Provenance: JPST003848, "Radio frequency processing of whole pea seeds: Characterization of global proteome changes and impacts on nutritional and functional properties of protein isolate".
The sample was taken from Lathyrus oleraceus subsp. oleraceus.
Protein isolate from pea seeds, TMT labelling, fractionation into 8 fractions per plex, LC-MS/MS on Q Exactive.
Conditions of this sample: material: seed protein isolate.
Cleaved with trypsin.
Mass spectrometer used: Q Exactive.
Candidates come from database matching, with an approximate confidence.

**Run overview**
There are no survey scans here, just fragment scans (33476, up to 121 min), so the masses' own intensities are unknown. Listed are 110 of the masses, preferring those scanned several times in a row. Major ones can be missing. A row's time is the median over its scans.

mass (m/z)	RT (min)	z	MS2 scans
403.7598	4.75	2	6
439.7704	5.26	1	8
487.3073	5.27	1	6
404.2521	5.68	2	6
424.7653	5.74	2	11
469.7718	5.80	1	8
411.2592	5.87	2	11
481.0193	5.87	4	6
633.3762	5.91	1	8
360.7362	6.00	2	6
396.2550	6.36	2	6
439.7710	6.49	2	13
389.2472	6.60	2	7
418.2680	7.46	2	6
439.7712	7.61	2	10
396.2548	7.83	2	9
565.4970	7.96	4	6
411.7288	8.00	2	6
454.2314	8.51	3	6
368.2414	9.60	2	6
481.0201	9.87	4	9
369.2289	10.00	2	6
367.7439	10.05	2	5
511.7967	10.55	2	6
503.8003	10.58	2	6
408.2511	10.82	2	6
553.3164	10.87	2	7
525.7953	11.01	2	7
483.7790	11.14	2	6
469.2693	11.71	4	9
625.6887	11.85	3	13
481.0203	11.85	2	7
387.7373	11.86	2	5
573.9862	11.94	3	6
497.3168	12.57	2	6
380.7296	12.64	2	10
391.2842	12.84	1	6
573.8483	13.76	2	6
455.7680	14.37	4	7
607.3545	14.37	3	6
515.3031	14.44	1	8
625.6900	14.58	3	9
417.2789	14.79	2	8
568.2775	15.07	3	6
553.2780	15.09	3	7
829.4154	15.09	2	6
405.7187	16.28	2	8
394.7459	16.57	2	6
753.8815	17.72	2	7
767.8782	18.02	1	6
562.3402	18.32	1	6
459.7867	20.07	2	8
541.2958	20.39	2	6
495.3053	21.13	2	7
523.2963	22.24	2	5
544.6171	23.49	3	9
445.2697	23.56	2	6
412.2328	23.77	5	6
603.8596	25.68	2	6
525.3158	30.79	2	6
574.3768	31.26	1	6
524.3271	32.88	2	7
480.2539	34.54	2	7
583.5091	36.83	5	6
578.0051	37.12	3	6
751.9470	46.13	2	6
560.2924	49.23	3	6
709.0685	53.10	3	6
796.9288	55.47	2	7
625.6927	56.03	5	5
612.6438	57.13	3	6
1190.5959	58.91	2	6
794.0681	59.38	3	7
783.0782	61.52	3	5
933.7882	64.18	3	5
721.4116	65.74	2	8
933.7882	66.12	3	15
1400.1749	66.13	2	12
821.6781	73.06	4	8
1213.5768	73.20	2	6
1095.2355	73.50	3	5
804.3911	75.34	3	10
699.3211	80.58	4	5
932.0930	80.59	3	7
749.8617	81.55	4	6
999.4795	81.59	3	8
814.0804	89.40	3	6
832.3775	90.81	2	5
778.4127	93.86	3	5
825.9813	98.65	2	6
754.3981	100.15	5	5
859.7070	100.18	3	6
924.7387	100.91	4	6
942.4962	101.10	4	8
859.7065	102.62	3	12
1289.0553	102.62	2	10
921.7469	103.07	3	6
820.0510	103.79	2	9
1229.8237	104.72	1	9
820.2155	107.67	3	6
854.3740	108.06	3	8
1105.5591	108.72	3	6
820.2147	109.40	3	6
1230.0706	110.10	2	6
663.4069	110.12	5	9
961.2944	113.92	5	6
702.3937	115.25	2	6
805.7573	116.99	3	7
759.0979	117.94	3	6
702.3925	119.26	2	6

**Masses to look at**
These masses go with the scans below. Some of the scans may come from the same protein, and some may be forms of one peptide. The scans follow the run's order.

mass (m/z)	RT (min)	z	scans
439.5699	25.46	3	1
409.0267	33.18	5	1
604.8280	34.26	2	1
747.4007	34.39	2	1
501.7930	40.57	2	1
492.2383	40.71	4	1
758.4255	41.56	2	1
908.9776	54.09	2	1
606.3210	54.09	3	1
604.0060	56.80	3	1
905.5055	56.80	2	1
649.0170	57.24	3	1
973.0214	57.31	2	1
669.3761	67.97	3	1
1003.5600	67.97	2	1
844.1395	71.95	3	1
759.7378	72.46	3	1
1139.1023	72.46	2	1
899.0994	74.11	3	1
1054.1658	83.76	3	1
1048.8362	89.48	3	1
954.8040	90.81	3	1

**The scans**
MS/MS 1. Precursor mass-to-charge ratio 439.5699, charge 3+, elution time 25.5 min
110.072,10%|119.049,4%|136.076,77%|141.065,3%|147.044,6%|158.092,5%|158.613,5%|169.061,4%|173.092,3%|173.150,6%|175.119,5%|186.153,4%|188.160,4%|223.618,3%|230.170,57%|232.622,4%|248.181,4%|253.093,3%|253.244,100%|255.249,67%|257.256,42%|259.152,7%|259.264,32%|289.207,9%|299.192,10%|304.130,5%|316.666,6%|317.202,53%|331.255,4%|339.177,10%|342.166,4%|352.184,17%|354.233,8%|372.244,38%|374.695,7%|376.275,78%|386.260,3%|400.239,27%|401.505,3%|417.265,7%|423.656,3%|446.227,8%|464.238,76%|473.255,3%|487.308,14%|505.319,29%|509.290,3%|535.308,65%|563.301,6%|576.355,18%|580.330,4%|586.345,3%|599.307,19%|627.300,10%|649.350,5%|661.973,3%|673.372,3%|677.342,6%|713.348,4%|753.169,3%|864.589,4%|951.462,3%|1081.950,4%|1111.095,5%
Interpretation: [+229.1629]-SM[+15.9949]YNAEK[+229.1629] (99%)
Source protein: 40S ribosomal protein S15a-1 (KIW84_071294, A0A9D4VJ20)
Peak labels: 376.275 y1 +K[+229.1629], 505.319 y2 +E, 576.355 y3 +A, 317.202 b1 +[+229.1629]-S, 464.238 b2 +M[+15.9949], 627.300 b3 +Y, 487.308 y2-H2O, 673.372 y4-NH3, 400.239 b2-CH4SO, 446.227 b2-H2O, 563.301 b3-CH4SO, 677.342 b4-CH4SO, 289.207 a1, 599.307 a3, 136.076 Y immonium, 230.170 cleaved tag

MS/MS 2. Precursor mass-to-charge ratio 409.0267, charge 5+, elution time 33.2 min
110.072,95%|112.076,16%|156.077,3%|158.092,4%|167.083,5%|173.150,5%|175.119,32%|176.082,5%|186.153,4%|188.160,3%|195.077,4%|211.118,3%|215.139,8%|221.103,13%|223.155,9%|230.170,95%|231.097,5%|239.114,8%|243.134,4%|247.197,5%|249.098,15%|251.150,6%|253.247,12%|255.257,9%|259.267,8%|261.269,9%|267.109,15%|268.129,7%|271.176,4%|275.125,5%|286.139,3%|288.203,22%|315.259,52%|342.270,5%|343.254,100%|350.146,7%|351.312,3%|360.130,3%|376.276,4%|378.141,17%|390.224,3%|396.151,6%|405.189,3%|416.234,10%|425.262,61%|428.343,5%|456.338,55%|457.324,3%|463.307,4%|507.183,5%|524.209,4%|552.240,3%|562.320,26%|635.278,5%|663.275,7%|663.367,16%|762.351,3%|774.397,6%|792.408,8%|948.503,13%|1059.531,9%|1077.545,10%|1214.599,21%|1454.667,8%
Interpretation: no confident match

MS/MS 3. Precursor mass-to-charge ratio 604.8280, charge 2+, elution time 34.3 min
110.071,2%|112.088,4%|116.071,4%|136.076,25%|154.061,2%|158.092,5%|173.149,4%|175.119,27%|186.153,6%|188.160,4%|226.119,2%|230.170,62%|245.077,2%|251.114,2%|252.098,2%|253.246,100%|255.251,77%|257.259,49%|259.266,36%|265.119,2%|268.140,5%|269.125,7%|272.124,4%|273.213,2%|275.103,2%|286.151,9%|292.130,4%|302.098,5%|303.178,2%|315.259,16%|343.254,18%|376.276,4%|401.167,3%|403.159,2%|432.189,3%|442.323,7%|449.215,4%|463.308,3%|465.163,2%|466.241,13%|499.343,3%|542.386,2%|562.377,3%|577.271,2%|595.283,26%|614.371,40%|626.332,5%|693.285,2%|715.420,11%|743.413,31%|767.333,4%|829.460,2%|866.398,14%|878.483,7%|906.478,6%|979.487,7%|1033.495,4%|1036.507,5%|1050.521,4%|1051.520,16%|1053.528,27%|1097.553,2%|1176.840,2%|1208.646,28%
Interpretation: [+229.1629]-IVGDEYQR (99%)
Source protein: Annexin (KIW84_022274, A0A9D4YC37)
Peak labels: 175.119 y1 +R, 303.178 y2 +Q, 466.241 y3 +Y, 595.283 y4 +E, 767.333 y6 +GD, 866.398 y7 +V, 343.254 b1 +[+229.1629]-I, 442.323 b2 +V, 499.343 b3 +G, 614.371 b4 +D, 743.413 b5 +E, 906.478 b6 +Y, 158.092 y1-NH3, 286.151 y2-NH3, 449.215 y3-NH3, 577.271 y4-H2O, 693.285 y5-NH3, 315.259 a1, 715.420 a5, 878.483 a6, 1208.646 parent, 272.124 int. VGD, 302.098 int. GDE, 401.167 int. VGDE, 465.163 int. GDEY, 112.088 R-NH3 immonium, 136.076 Y immonium, 230.170 cleaved tag

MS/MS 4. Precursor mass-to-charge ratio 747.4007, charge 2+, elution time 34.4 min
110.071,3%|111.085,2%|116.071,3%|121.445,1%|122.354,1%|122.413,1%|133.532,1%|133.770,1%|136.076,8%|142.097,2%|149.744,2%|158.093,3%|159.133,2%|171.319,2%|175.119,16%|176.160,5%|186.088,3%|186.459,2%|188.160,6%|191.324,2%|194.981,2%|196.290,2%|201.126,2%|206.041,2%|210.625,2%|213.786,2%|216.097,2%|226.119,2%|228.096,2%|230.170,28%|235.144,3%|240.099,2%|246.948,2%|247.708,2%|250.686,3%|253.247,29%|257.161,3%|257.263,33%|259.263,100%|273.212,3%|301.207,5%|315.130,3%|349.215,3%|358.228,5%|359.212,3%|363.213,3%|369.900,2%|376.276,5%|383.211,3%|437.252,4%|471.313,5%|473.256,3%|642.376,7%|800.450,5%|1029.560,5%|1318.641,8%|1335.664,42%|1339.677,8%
Interpretation: unassigned

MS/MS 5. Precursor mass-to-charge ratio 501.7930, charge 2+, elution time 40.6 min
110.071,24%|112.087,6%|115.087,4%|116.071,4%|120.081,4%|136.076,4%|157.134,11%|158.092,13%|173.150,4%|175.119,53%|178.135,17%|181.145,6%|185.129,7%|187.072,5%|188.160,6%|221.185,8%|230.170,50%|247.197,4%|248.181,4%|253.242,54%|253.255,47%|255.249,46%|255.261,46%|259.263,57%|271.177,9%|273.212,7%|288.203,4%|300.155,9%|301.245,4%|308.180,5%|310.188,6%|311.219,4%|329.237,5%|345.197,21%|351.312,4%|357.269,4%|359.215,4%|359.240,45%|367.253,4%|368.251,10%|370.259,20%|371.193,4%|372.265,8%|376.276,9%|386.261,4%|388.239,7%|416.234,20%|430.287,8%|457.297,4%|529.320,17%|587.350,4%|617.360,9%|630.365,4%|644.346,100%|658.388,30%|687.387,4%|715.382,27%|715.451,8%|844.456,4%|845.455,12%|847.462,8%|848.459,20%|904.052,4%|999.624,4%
Interpretation: [+229.1629]-DALDAIR (99%)
Source protein: Cyclic nucleotide-gated ion channel 14 (KIW84_050884, A0A9D4WKP1)
Peak labels: 175.119 y1 +R, 288.203 y2 +I, 359.240 y3 +A, 587.350 y5 +LD, 658.388 y6 +A, 345.197 b1 +[+229.1629]-D, 416.234 b2 +A, 529.320 b3 +L, 644.346 b4 +D, 715.382 b5 +A, 158.092 y1-NH3, 271.177 y2-NH3, 388.239 a2, 687.387 a5, 300.155 int. ALD, 371.193 int. ALDA, 112.087 R-NH3 immonium, 230.170 cleaved tag

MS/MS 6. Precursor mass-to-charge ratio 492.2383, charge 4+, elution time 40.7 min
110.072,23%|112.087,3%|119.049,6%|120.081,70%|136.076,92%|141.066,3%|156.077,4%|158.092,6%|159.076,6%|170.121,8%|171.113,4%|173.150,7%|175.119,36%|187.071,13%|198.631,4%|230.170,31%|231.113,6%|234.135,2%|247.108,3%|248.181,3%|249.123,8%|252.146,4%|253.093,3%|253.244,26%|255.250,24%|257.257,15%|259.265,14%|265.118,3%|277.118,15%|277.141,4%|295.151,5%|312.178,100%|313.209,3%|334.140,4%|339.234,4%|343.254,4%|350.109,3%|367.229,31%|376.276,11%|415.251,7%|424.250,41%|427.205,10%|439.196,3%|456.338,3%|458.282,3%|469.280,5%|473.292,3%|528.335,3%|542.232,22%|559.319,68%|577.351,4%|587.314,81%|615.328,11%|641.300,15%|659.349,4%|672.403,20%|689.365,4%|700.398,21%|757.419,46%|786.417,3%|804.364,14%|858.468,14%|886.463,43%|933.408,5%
Interpretation: [+229.1629]-HGYIGEFEYVDDHR (99%)
Source protein: 40S ribosomal protein S15a-1 (KIW84_071294, A0A9D4VJ20)
Peak labels: 175.119 y1 +R, 312.178 y2 +H, 427.205 y3 +D, 542.232 y4 +D, 641.300 y5 +V, 804.364 y6 +Y, 933.408 y7 +E, 367.229 b1 +[+229.1629]-H, 424.250 b2 +G, 587.314 b3 +Y, 700.398 b4 +I, 757.419 b5 +G, 886.463 b6 +E, 158.092 y1-NH3, 295.151 y2-NH3, 339.234 a1, 559.319 a3, 672.403 a4, 858.468 a6, 159.076 int. GE-CO, 171.113 int. IG, 187.071 int. GE, 249.123 int. EF-CO, 253.093 int. DH, 277.118 int. EF, 334.140 int. GEF, 110.072 H immonium, 112.087 R-NH3 immonium, 120.081 F immonium, 136.076 Y immonium, 230.170 cleaved tag

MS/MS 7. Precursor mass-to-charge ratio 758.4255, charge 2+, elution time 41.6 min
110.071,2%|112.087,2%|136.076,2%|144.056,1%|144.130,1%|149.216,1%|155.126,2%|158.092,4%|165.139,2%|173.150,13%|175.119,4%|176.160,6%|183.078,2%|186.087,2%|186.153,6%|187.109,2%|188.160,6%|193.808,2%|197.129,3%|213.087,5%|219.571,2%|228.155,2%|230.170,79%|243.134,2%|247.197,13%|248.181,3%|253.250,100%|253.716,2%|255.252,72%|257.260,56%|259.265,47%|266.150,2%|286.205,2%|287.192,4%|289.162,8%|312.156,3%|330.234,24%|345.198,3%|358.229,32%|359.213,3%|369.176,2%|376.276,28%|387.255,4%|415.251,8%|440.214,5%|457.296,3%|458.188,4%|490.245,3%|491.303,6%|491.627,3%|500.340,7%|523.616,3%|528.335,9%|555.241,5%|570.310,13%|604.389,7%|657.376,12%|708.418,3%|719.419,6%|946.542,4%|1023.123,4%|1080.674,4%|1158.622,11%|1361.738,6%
Interpretation: [+229.1629]-QPDVQDIDK[+229.1629] (98%)
Source protein: 26S proteasome regulatory subunit RPN7 (KIW84_041995, A0A9D4XE58)
Peak labels: 376.276 y1 +K[+229.1629], 491.303 y2 +D, 604.389 y3 +I, 719.419 y4 +D, 946.542 y6 +VQ, 1158.622 y8 +PD, 358.229 b1 +[+229.1629]-Q, 570.310 b3 +PD, 330.234 a1, 230.170 cleaved tag

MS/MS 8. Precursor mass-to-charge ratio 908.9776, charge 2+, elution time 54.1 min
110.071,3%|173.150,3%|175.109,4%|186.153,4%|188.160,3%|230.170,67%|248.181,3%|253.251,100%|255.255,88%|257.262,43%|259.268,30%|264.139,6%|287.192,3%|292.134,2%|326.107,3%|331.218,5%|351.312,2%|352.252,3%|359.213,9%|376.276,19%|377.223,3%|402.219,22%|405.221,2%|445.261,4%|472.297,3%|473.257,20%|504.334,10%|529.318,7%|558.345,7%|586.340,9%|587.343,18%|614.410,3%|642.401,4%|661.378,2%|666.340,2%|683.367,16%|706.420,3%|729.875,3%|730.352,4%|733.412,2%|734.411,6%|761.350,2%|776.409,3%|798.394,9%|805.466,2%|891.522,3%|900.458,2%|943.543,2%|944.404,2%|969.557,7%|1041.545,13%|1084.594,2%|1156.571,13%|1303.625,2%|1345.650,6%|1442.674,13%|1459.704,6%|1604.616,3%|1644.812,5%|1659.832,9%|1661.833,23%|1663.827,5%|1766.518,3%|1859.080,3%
Interpretation: [+229.1629]-ELGLYVDDNGNK[+229.1629], carrying a sodium ion in place of a proton (+21.982 Da) at an undetermined site (40%)
Source protein: Uncharacterized protein (KIW84_013360, A0A9D5BK51), if the peptide is right
Peak labels: 376.276 y1 +K[+229.1629], 661.378 y4 +NGN, 776.409 y5 +D, 1345.650 y10, 729.875 y11++ +L, 359.213 b1 +[+229.1629]-E, 472.297 b2 +L, 529.318 b3 +G, 642.401 b4 +L, 805.466 b5 +Y, 1041.545 b7 +VD[+21.9819], 1156.571 b8 +D, 331.218 a1, 614.410 a4, 900.458 parent-NH3++, 230.170 cleaved tag

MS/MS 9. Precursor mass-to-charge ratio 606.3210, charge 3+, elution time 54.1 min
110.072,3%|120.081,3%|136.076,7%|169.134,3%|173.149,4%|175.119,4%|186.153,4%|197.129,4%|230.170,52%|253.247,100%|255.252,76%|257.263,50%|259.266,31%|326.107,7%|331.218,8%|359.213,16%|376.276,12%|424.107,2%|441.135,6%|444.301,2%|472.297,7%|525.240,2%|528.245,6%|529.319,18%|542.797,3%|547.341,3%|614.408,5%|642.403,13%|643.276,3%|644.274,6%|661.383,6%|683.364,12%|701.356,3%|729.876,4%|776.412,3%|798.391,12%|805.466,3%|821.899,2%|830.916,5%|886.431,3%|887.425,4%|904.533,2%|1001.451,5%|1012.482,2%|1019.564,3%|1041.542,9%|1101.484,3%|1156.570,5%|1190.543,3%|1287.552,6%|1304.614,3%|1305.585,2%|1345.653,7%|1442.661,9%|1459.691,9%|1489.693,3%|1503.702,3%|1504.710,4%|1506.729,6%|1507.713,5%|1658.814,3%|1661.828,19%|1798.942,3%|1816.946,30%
Interpretation: [+229.1629]-ELGLYVDDNGNK[+229.1629] plus a sodium ion in place of a proton (+21.982 Da), site not determined (90%)
Source protein: Uncharacterized protein (KIW84_013360, A0A9D5BK51)
Peak labels: 376.276 y1 +K[+229.1629], 547.341 y3 +GN, 661.383 y4 +N, 798.391 y5 +D[+21.9819], 1012.482 y7 +VD, 1345.653 y10 +GLY, 729.876 y11++ +L, 359.213 b1 +[+229.1629]-E, 472.297 b2 +L, 529.319 b3 +G, 642.403 b4 +L, 805.466 b5 +Y, 904.533 b6 +V, 1019.564 b7 +D, 1156.570 b8 +D[+21.9819], 331.218 a1, 444.301 a2, 614.408 a4, 1816.946 parent, 136.076 Y immonium, 230.170 cleaved tag

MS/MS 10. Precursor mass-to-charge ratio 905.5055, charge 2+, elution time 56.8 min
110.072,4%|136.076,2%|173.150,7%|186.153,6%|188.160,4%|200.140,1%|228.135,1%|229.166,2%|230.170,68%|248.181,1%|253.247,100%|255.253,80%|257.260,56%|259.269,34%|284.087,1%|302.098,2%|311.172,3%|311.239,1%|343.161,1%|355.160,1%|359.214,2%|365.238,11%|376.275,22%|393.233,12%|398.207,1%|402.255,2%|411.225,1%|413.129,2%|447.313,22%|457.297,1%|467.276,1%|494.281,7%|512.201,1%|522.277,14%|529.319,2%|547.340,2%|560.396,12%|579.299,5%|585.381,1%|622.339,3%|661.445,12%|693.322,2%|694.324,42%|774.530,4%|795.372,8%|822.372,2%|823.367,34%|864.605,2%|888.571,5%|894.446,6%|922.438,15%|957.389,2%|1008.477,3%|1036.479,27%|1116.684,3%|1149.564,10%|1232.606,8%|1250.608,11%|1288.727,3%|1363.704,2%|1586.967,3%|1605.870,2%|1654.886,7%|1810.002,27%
Interpretation: [+229.1629]-YEGDEVNLTIAK[+229.1629] (99%)
Source protein: Annexin (KIW84_022274, A0A9D4YC37)
Peak labels: 376.275 y1 +K[+229.1629], 447.313 y2 +A, 560.396 y3 +I, 661.445 y4 +T, 774.530 y5 +L, 888.571 y6 +N, 1116.684 y8 +EV, 1288.727 y10 +GD, 393.233 b1 +[+229.1629]-Y, 522.277 b2 +E, 579.299 b3 +G, 694.324 b4 +D, 823.367 b5 +E, 922.438 b6 +V, 1036.479 b7 +N, 1149.564 b8 +L, 1250.608 b9 +T, 1363.704 b10 +I, 1232.606 b9-H2O, 365.238 a1, 494.281 a2, 795.372 a5, 894.446 a6, 1008.477 a7, 1810.002 parent, 284.087 int. EGD-H2O, 302.098 int. EGD, 343.161 int. EVN, 136.076 Y immonium, 230.170 cleaved tag

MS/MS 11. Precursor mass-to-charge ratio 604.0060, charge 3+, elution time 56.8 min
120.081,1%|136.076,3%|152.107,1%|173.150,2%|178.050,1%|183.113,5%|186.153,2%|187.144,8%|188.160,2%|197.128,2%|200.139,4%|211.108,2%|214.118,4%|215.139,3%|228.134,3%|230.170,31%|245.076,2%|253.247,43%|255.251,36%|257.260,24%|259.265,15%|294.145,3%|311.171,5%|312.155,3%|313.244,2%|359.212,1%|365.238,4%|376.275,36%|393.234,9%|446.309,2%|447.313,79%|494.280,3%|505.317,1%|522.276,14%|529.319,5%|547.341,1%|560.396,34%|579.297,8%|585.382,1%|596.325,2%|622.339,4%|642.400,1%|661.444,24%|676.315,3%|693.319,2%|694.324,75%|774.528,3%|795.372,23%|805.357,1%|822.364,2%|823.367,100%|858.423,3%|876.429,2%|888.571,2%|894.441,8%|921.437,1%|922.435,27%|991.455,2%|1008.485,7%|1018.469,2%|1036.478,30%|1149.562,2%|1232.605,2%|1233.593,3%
Same neutral mass as scan 10, at another charge and at about the same time. The peaks in common include scan 10's b7, b8, y1, y2, y3, y4, y5 and y6.
Interpretation: [+229.1629]-YEGDEVNLTIAK[+229.1629] (99%)
Source protein: Annexin (KIW84_022274, A0A9D4YC37)
Peak labels: 376.275 y1 +K[+229.1629], 447.313 y2 +A, 560.396 y3 +I, 661.444 y4 +T, 774.528 y5 +L, 888.571 y6 +N, 393.234 b1 +[+229.1629]-Y, 522.276 b2 +E, 579.297 b3 +G, 694.324 b4 +D, 823.367 b5 +E, 922.435 b6 +V, 1036.478 b7 +N, 1149.562 b8 +L, 676.315 b4-H2O, 805.357 b5-H2O, 1018.469 b7-H2O, 1232.605 b9-H2O, 1233.593 b9-NH3, 365.238 a1, 494.280 a2, 795.372 a5, 894.441 a6, 1008.485 a7, 187.144 int. LT-CO, 197.128 int. LT-H2O, 200.139 int. NL-CO, 214.118 int. VN, 215.139 int. LT, 228.134 int. NL, 245.076 int. DE, 136.076 Y immonium, 230.170 cleaved tag

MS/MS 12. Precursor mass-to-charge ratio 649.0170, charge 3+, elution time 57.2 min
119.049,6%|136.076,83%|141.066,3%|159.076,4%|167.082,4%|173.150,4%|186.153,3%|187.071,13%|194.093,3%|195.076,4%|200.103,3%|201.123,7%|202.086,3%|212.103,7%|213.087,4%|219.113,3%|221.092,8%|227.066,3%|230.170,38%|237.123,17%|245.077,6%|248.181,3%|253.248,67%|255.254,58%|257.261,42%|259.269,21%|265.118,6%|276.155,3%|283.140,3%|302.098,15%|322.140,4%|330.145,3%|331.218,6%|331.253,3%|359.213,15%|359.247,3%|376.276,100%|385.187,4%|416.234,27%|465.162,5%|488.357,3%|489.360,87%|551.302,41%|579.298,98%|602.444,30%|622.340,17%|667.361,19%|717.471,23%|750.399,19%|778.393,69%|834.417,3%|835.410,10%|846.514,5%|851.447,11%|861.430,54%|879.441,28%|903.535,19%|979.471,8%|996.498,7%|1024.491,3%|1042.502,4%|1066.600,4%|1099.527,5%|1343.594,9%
Interpretation: [+229.1629]-EGYAQTYGEDLLK[+229.1629] (99%)
Source protein: Annexin (KIW84_022274, A0A9D4YC37)
Peak labels: 376.276 y1 +K[+229.1629], 489.360 y2 +L, 602.444 y3 +L, 717.471 y4 +D, 846.514 y5 +E, 903.535 y6 +G, 1066.600 y7 +Y, 359.213 b1 +[+229.1629]-E, 416.234 b2 +G, 579.298 b3 +Y, 778.393 b5 +AQ, 879.441 b6 +T, 1042.502 b7 +Y, 1099.527 b8 +G, 1343.594 b10 +ED, 359.247 y1-NH3, 861.430 b6-H2O, 1024.491 b7-H2O, 331.218 a1, 551.302 a3, 750.399 a5, 851.447 a6, 159.076 int. GE-CO, 187.071 int. GE, 200.103 int. AQ, 221.092 int. GY, 227.066 int. ED-H2O, 237.123 int. TY-CO, 245.077 int. ED, 265.118 int. TY, 302.098 int. GED, 322.140 int. TYG, 465.162 int. YGED, 136.076 Y immonium, 230.170 cleaved tag

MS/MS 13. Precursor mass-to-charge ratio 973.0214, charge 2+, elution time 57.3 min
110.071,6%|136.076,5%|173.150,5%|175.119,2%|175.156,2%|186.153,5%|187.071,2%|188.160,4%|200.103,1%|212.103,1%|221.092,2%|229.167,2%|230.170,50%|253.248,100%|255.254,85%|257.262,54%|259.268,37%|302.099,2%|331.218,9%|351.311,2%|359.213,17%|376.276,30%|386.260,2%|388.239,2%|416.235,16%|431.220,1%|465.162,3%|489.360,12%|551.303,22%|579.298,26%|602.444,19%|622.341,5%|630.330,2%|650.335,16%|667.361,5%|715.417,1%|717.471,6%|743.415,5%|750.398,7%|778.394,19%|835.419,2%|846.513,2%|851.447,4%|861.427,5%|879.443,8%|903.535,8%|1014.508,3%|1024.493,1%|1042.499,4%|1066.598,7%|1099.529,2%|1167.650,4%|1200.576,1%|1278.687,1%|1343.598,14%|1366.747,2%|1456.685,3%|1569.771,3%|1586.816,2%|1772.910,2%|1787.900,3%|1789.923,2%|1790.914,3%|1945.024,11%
The same neutral mass as scan 12, at another charge and at about the same time. The peaks in common include scan 12's b10, y1, y2, y3, y4, y5, y6 and y7.
Interpretation: [+229.1629]-EGYAQTYGEDLLK[+229.1629] (99%)
Source protein: Annexin (KIW84_022274, A0A9D4YC37)
Peak labels: 376.276 y1 +K[+229.1629], 489.360 y2 +L, 602.444 y3 +L, 717.471 y4 +D, 846.513 y5 +E, 903.535 y6 +G, 1066.598 y7 +Y, 1167.650 y8 +T, 1366.747 y10 +AQ, 1586.816 y12 +GY, 359.213 b1 +[+229.1629]-E, 416.235 b2 +G, 579.298 b3 +Y, 650.335 b4 +A, 778.394 b5 +Q, 879.443 b6 +T, 1042.499 b7 +Y, 1099.529 b8 +G, 1343.598 b10 +ED, 1456.685 b11 +L, 1569.771 b12 +L, 1278.687 y9-NH3, 861.427 b6-H2O, 1024.493 b7-H2O, 331.218 a1, 388.239 a2, 551.303 a3, 622.341 a4, 750.398 a5, 851.447 a6, 1014.508 a7, 1945.024 parent, 302.099 int. GED, 465.162 int. YGED, 136.076 Y immonium, 230.170 cleaved tag

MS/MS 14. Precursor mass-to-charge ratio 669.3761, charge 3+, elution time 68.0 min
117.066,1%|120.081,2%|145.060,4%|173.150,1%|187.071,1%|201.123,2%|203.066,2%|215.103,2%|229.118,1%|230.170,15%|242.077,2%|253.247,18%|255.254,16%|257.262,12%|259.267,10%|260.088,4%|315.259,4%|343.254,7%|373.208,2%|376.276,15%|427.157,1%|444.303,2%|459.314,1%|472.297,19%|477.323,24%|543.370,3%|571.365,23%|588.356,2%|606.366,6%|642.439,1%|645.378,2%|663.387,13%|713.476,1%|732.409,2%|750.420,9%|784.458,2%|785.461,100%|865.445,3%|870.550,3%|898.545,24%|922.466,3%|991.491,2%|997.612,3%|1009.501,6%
Interpretation: [+229.1629]-IEVVDLVSGDSGETK[+229.1629] (99%)
Source protein: Cytidyltransferase-like domain-containing protein (KIW84_024595, A0A9D4YHA1)
Peak labels: 376.276 y1 +K[+229.1629], 477.323 y2 +T, 606.366 y3 +E, 663.387 y4 +G, 750.420 y5 +S, 865.445 y6 +D, 922.466 y7 +G, 1009.501 y8 +S, 343.254 b1 +[+229.1629]-I, 472.297 b2 +E, 571.365 b3 +V, 785.461 b5 +VD, 898.545 b6 +L, 997.612 b7 +V, 459.314 y2-H2O, 588.356 y3-H2O, 645.378 y4-H2O, 732.409 y5-H2O, 991.491 y8-H2O, 315.259 a1, 444.303 a2, 543.370 a3, 870.550 a6, 117.066 int. SG-CO, 145.060 int. SG, 187.071 int. GE, 201.123 int. EV-CO, 203.066 int. DS, 215.103 int. VD, 229.118 int. EV, 242.077 int. SGD-H2O, 260.088 int. SGD, 230.170 cleaved tag

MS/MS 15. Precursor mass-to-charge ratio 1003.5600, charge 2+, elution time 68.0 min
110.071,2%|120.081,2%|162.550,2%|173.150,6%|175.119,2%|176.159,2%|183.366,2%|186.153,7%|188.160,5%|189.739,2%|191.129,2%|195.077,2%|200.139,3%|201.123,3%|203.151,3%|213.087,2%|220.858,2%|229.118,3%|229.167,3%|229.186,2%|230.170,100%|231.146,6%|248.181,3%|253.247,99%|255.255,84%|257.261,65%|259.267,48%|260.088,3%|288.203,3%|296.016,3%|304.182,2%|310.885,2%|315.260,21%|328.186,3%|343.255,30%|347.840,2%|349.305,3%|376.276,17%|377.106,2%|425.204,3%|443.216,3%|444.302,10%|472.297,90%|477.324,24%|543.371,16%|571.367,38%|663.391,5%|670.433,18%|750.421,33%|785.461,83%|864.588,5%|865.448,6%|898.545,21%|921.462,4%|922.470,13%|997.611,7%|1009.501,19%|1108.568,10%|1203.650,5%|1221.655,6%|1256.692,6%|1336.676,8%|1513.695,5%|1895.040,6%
The same neutral mass as scan 14, in a different charge state and at about the same time. Recurring here: scan 14's b7, y1, y2, y4, y5, y6, y7 and y8.
Interpretation: [+229.1629]-IEVVDLVSGDSGETK[+229.1629] (99%)
Source protein: Cytidyltransferase-like domain-containing protein (KIW84_024595, A0A9D4YHA1)
Peak labels: 376.276 y1 +K[+229.1629], 477.324 y2 +T, 663.391 y4 +GE, 750.421 y5 +S, 865.448 y6 +D, 922.470 y7 +G, 1009.501 y8 +S, 1108.568 y9 +V, 1221.655 y10 +L, 1336.676 y11 +D, 343.255 b1 +[+229.1629]-I, 472.297 b2 +E, 571.367 b3 +V, 670.433 b4 +V, 785.461 b5 +D, 898.545 b6 +L, 997.611 b7 +V, 1256.692 b10 +SGD, 1203.650 y10-H2O, 315.260 a1, 444.302 a2, 543.371 a3, 201.123 int. EV-CO, 229.118 int. EV, 260.088 int. SGD, 328.186 int. EVV, 443.216 int. EVVD, 230.170 cleaved tag

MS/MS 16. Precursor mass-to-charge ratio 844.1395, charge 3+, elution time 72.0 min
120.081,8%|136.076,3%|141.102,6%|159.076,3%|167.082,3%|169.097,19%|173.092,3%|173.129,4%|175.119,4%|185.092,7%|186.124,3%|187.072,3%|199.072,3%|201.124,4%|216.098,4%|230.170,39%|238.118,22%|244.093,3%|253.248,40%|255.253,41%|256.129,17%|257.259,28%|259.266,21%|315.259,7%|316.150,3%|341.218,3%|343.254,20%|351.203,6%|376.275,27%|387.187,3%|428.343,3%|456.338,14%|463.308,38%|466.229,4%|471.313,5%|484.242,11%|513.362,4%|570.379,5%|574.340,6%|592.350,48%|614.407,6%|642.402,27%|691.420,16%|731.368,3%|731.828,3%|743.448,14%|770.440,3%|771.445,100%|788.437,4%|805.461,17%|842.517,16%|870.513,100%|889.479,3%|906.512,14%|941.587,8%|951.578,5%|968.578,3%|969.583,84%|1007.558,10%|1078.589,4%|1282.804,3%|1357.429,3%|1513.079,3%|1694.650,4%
Interpretation: [+229.1629]-LIGEEVVPASLDATTNVESK[+229.1629] (99%)
Source protein: Alpha/beta hydrolase fold-3 domain-containing protein (KIW84_073173, A0A9D4VQ65)
Peak labels: 376.275 y1 +K[+229.1629], 463.308 y2 +S, 592.350 y3 +E, 691.420 y4 +V, 805.461 y5 +N, 906.512 y6 +T, 1007.558 y7 +T, 1078.589 y8 +A, 343.254 b1 +[+229.1629]-L, 456.338 b2 +I, 513.362 b3 +G, 642.402 b4 +E, 771.445 b5 +E, 870.513 b6 +V, 969.583 b7 +V, 574.340 y3-H2O, 788.437 y5-NH3, 889.479 y6-NH3, 951.578 b7-H2O, 315.259 a1, 428.343 a2, 614.407 a4, 743.448 a5, 842.517 a6, 941.587 a7, 141.102 int. PA-CO, 159.076 int. AS, 169.097 int. PA, 173.092 int. AT, 173.129 int. SL-CO, 187.072 int. GE, 201.124 int. SL, 216.098 int. TN, 238.118 int. PAS-H2O, 256.129 int. PAS, 316.150 int. SLD, 387.187 int. ASLD, 484.242 int. PASLD, 230.170 cleaved tag

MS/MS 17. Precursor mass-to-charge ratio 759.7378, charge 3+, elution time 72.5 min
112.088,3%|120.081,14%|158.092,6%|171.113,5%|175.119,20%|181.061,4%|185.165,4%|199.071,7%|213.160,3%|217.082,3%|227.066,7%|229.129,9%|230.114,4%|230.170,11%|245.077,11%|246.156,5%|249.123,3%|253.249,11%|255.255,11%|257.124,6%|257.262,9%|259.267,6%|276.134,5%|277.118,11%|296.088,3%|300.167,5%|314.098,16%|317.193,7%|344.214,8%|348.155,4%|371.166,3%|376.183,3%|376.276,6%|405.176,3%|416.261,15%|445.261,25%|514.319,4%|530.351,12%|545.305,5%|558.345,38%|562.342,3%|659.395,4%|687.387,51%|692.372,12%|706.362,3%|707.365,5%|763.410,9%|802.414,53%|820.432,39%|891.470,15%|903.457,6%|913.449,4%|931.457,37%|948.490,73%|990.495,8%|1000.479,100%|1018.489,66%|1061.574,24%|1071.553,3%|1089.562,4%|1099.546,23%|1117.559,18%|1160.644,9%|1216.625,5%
Interpretation: [+229.1629]-NTIEDESVVLGAGAFEVAAR (99%)
Source protein: T-complex protein 1 subunit zeta 2 (KIW84_036264, A0A9D4Y537)
Peak labels: 175.119 y1 +R, 246.156 y2 +A, 317.193 y3 +A, 416.261 y4 +V, 545.305 y5 +E, 692.372 y6 +F, 763.410 y7 +A, 820.432 y8 +G, 891.470 y9 +A, 948.490 y10 +G, 1061.574 y11 +L, 1160.644 y12 +V, 344.214 b1 +[+229.1629]-N, 445.261 b2 +T, 558.345 b3 +I, 687.387 b4 +E, 802.414 b5 +D, 931.457 b6 +E, 1018.489 b7 +S, 1117.559 b8 +V, 1216.625 b9 +V, 158.092 y1-NH3, 229.129 y2-NH3, 300.167 y3-NH3, 913.449 b6-H2O, 1000.479 b7-H2O, 1099.546 b8-H2O, 530.351 a3, 659.395 a4, 903.457 a6, 990.495 a7, 1089.562 a8, 171.113 int. LG, 185.165 int. VL-CO, 199.071 int. ES-H2O, 213.160 int. VL, 217.082 int. ES, 227.066 int. ED-H2O, 245.077 int. ED, 249.123 int. FE-CO, 257.124 int. GAGA, 276.134 int. GAF, 277.118 int. FE, 348.155 int. AFE, 376.183 int. FEV, 405.176 int. GAFE, 112.088 R-NH3 immonium, 120.081 F immonium, 230.170 cleaved tag

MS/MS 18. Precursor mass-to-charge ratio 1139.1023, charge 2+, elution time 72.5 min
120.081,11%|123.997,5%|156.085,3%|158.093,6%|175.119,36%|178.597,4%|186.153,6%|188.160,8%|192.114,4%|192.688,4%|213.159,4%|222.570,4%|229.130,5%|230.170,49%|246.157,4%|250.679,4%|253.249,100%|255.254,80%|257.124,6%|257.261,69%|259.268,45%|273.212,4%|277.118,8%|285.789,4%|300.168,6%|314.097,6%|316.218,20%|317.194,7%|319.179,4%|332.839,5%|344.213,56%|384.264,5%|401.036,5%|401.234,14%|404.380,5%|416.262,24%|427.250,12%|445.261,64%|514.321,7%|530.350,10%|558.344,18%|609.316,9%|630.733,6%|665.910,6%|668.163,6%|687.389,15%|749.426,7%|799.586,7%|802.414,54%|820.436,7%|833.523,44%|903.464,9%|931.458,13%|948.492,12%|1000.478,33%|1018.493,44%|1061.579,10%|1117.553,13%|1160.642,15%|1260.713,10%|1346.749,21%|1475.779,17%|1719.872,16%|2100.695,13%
The same neutral mass as scan 17, at another charge and at about the same time. Shared peaks include that scan's y1, y2, y3, y4, y8, y10, y11 and y12.
Interpretation: [+229.1629]-NTIEDESVVLGAGAFEVAAR (99%)
Source protein: T-complex protein 1 subunit zeta 2 (KIW84_036264, A0A9D4Y537)
Peak labels: 175.119 y1 +R, 246.157 y2 +A, 317.194 y3 +A, 416.262 y4 +V, 820.436 y8, 948.492 y10 +GA, 1061.579 y11 +L, 1160.642 y12 +V, 1346.749 y14 +SV, 1475.779 y15 +E, 1719.872 y17 +ED, 344.213 b1 +[+229.1629]-N, 445.261 b2 +T, 558.344 b3 +I, 687.389 b4 +E, 802.414 b5 +D, 931.458 b6 +E, 1018.493 b7 +S, 1117.553 b8 +V, 158.093 y1-NH3, 229.130 y2-NH3, 300.168 y3-NH3, 427.250 b2-H2O, 1000.478 b7-H2O, 316.218 a1, 530.350 a3, 903.464 a6, 213.159 int. VL, 257.124 int. GAGA, 277.118 int. FE, 120.081 F immonium, 230.170 cleaved tag

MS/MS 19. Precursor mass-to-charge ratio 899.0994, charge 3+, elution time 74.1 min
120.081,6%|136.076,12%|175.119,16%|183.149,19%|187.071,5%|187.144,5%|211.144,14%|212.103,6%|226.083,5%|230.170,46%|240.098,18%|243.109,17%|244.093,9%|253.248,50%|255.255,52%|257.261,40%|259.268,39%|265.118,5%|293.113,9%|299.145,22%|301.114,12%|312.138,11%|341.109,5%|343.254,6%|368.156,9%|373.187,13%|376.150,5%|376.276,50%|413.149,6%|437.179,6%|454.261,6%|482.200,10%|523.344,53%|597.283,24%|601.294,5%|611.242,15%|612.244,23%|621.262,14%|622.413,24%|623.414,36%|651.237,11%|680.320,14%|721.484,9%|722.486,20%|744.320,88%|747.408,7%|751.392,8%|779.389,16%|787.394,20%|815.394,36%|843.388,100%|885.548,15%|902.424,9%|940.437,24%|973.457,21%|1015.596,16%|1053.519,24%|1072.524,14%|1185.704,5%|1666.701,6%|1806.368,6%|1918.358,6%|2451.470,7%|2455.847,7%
Interpretation: [+229.1629]-DHDM[+15.9949]VPLYETLVADSVLDM[+15.9949]DR (90%)
Source protein: 26S proteasome regulatory subunit RPN7 (KIW84_041995, A0A9D4XE58)
Peak labels: 175.119 y1 +R, 437.179 y3 +M[+15.9949]D, 597.283 b3 +[+229.1629]-DHD, 299.145 b3++, 744.320 b4 +M[+15.9949], 843.388 b5 +V, 940.437 b6 +P, 1053.519 b7 +L, 1072.524 b17++, 601.294 y5-CH4SO, 787.394 y7-CH4SO, 902.424 y8-CH4SO, 973.457 y9-CH4SO, 680.320 b4-CH4SO, 779.389 b5-CH4SO, 454.261 a2, 815.394 a5, 376.150 int. LDM[+15.9949], 136.076 Y immonium, 230.170 cleaved tag

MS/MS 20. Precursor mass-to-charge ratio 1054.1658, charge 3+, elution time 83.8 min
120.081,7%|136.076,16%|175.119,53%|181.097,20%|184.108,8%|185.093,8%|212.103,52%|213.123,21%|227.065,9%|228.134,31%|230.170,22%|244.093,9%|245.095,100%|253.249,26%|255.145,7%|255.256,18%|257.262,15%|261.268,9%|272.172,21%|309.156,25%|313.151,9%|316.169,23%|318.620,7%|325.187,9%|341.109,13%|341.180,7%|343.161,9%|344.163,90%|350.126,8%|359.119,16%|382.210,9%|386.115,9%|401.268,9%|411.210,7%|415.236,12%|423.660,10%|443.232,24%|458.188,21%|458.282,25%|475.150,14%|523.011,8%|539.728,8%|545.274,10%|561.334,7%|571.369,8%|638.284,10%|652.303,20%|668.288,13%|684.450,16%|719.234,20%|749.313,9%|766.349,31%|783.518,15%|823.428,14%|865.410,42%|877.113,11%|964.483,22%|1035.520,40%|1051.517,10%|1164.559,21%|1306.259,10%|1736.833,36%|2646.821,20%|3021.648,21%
Interpretation: [+42.0106]-AVQDDPM[+15.9949]VVPNLSPPNTYEAVVNGGTFDR (90%)
Source protein: Cytidyltransferase-like domain-containing protein (KIW84_024595, A0A9D4YHA1)
Peak labels: 175.119 y1 +R, 652.303 y6, 766.349 y7 +N, 865.410 y8 +V, 964.483 y9 +V, 1035.520 y10 +A, 1164.559 y11 +E, 1736.833 y16, 213.123 b2 +[+42.0106]-AV, 341.180 b3 +Q, 668.288 b6 +DDP, 749.313 y7-NH3, 309.156 int. PPN, 313.151 int. PNT, 325.187 int. PNL, 343.161 int. VQD, 344.163 int. PM[+15.9949]V, 359.119 int. QDD, 443.232 int. PM[+15.9949]VV, 458.188 int. VQDD, 475.150 int. DDPM[+15.9949], 120.081 F immonium, 136.076 Y immonium

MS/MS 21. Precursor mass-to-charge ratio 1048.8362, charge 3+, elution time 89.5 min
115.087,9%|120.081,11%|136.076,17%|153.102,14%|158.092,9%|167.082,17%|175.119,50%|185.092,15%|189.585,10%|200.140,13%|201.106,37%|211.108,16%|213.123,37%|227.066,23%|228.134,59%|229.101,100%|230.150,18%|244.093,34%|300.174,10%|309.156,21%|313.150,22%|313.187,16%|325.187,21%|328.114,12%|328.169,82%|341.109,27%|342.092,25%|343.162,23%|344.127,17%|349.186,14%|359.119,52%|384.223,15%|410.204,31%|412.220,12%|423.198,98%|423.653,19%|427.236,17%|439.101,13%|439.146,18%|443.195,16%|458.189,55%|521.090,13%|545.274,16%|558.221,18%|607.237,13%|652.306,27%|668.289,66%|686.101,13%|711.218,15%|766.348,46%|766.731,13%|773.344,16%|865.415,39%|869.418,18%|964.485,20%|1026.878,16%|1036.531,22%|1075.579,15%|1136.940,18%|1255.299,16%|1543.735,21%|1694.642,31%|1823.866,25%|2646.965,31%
Compared with scan 20, this peptide measures about 15.99 Da lighter. Recurring here: that scan's b2, b6, y1, y6, y7, y8 and y9.
Interpretation: [+42.0106]-AVQDDPMVVPNLSPPNTYEAVVNGGTFDR (90%)
Source protein: Cytidyltransferase-like domain-containing protein (KIW84_024595, A0A9D4YHA1)
Peak labels: 175.119 y1 +R, 652.306 y6, 766.348 y7 +N, 865.415 y8 +V, 964.485 y9 +V, 1823.866 y17, 213.123 b2 +[+42.0106]-AV, 668.289 b6, 158.092 y1-NH3, 313.187 a3, 309.156 int. PPN, 313.150 int. PNT, 325.187 int. PNL, 328.114 int. DDP, 328.169 int. PMV, 343.162 int. VQD, 344.127 int. DPM, 359.119 int. QDD, 384.223 int. AVVN, 410.204 int. PPNT, 412.220 int. PNLS, 427.236 int. PMVV, 443.195 int. DPMV, 458.189 int. VQDD, 120.081 F immonium, 136.076 Y immonium

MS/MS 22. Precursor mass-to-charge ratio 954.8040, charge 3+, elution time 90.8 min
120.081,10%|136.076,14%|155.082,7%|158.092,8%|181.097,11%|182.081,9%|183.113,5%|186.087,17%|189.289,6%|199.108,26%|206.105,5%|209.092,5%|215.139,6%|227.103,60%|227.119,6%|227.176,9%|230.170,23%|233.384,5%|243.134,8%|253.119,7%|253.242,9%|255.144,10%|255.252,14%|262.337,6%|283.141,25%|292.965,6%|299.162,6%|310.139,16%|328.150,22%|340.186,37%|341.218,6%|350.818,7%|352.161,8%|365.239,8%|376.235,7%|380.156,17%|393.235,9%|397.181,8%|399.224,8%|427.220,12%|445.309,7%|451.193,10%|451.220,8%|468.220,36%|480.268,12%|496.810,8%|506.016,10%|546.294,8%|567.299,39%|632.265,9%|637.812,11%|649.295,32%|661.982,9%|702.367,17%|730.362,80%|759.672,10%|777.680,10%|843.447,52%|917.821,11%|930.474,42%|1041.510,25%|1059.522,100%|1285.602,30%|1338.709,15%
Interpretation: [+229.1629]-YSSYISEPELIEFPTEVPGQNAY (99%)
Source protein: Peptidase S9 prolyl oligopeptidase catalytic domain-containing protein (KIW84_054972, A0A9D4WX24)
Peak labels: 182.081 y1 +Y, 253.119 y2 +A, 649.295 y6, 393.235 b1 +[+229.1629]-Y, 480.268 b2 +S, 567.299 b3 +S, 730.362 b4 +Y, 843.447 b5 +I, 930.474 b6 +S, 1059.522 b7 +E, 632.265 y6-NH3, 1041.510 b7-H2O, 365.239 a1, 702.367 a4, 155.082 int. PG, 158.092 int. GQ-CO, 181.097 int. PT-H2O, 186.087 int. GQ, 199.108 int. PT, 209.092 int. EP-H2O, 215.139 int. EL-CO, 227.103 int. EP, 227.176 int. LI, 243.134 int. EL, 283.141 int. PGQ, 310.139 int. PTE-H2O, 328.150 int. PTE, 340.186 int. PEL, 397.181 int. PGQN, 427.220 int. ISEP, 451.220 int. SSYI, 468.220 int. PGQNA, 120.081 F immonium, 136.076 Y immonium, 230.170 cleaved tag

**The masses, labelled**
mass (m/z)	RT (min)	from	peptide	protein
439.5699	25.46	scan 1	[+229.1629]-SM[+15.9949]YNAEK[+229.1629]	40S ribosomal protein S15a-1 (A0A9D4VJ20)
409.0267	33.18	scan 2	not assigned	-
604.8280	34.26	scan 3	[+229.1629]-IVGDEYQR	Annexin (A0A9D4YC37)
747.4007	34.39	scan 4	not assigned	-
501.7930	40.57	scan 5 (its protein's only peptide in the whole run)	[+229.1629]-DALDAIR	Cyclic nucleotide-gated ion channel 14 (A0A9D4WKP1) (rests on one peptide)
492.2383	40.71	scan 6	[+229.1629]-HGYIGEFEYVDDHR	40S ribosomal protein S15a-1 (A0A9D4VJ20)
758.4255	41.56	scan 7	[+229.1629]-QPDVQDIDK[+229.1629]	26S proteasome regulatory subunit RPN7 (A0A9D4XE58)
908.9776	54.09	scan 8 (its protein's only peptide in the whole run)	[+229.1629]-ELGLYVDDNGNK[+229.1629], carrying a sodium ion in place of a proton (+21.982 Da) at an undetermined site (only a guess)	Uncharacterized protein (A0A9D5BK51), if the peptide is right (rests on one peptide)
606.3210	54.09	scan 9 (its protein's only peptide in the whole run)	[+229.1629]-ELGLYVDDNGNK[+229.1629], carrying a sodium ion in place of a proton (+21.982 Da) at an undetermined site	Uncharacterized protein (A0A9D5BK51) (rests on one peptide)
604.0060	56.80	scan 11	[+229.1629]-YEGDEVNLTIAK[+229.1629]	Annexin (A0A9D4YC37)
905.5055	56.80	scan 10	[+229.1629]-YEGDEVNLTIAK[+229.1629]	Annexin (A0A9D4YC37)
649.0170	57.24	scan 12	[+229.1629]-EGYAQTYGEDLLK[+229.1629]	Annexin (A0A9D4YC37)
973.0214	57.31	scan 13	[+229.1629]-EGYAQTYGEDLLK[+229.1629]	Annexin (A0A9D4YC37)
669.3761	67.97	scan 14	[+229.1629]-IEVVDLVSGDSGETK[+229.1629]	Cytidyltransferase-like domain-containing protein (A0A9D4YHA1)
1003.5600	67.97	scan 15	[+229.1629]-IEVVDLVSGDSGETK[+229.1629]	Cytidyltransferase-like domain-containing protein (A0A9D4YHA1)
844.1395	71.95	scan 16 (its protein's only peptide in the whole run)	[+229.1629]-LIGEEVVPASLDATTNVESK[+229.1629]	Alpha/beta hydrolase fold-3 domain-containing protein (A0A9D4VQ65) (rests on one peptide)
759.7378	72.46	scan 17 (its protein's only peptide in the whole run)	[+229.1629]-NTIEDESVVLGAGAFEVAAR	T-complex protein 1 subunit zeta 2 (A0A9D4Y537) (rests on one peptide)
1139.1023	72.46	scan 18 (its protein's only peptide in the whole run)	[+229.1629]-NTIEDESVVLGAGAFEVAAR	T-complex protein 1 subunit zeta 2 (A0A9D4Y537) (rests on one peptide)
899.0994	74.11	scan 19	[+229.1629]-DHDM[+15.9949]VPLYETLVADSVLDM[+15.9949]DR	26S proteasome regulatory subunit RPN7 (A0A9D4XE58)
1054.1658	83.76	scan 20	[+42.0106]-AVQDDPM[+15.9949]VVPNLSPPNTYEAVVNGGTFDR	Cytidyltransferase-like domain-containing protein (A0A9D4YHA1)
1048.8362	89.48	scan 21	[+42.0106]-AVQDDPMVVPNLSPPNTYEAVVNGGTFDR	Cytidyltransferase-like domain-containing protein (A0A9D4YHA1)
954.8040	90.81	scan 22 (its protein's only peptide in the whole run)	[+229.1629]-YSSYISEPELIEFPTEVPGQNAY	Peptidase S9 prolyl oligopeptidase catalytic domain-containing protein (A0A9D4WX24) (rests on one peptide)

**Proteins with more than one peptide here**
- Scans 1 and 6: 2 peptides of 40S ribosomal protein S15a-1 (KIW84_071294, A0A9D4VJ20). These scans cover residues 13-19 and 44-57 of its 130 residues.
- Scans 3, 10, 11, 12 and 13: 3 peptides of Annexin (KIW84_022274, A0A9D4YC37). These scans cover residues 51-63, 158-169 and 278-285 of its 316 residues.
- Scans 7 and 19: 2 peptides of 26S proteasome regulatory subunit RPN7 (KIW84_041995, A0A9D4XE58). These scans cover residues 25-33 and 46-66 of its 388 residues.
- Scans 14, 15, 20 and 21: 2 peptides of Cytidyltransferase-like domain-containing protein (KIW84_024595, A0A9D4YHA1). These scans cover residues 2-30 and 140-154 of its 178 residues.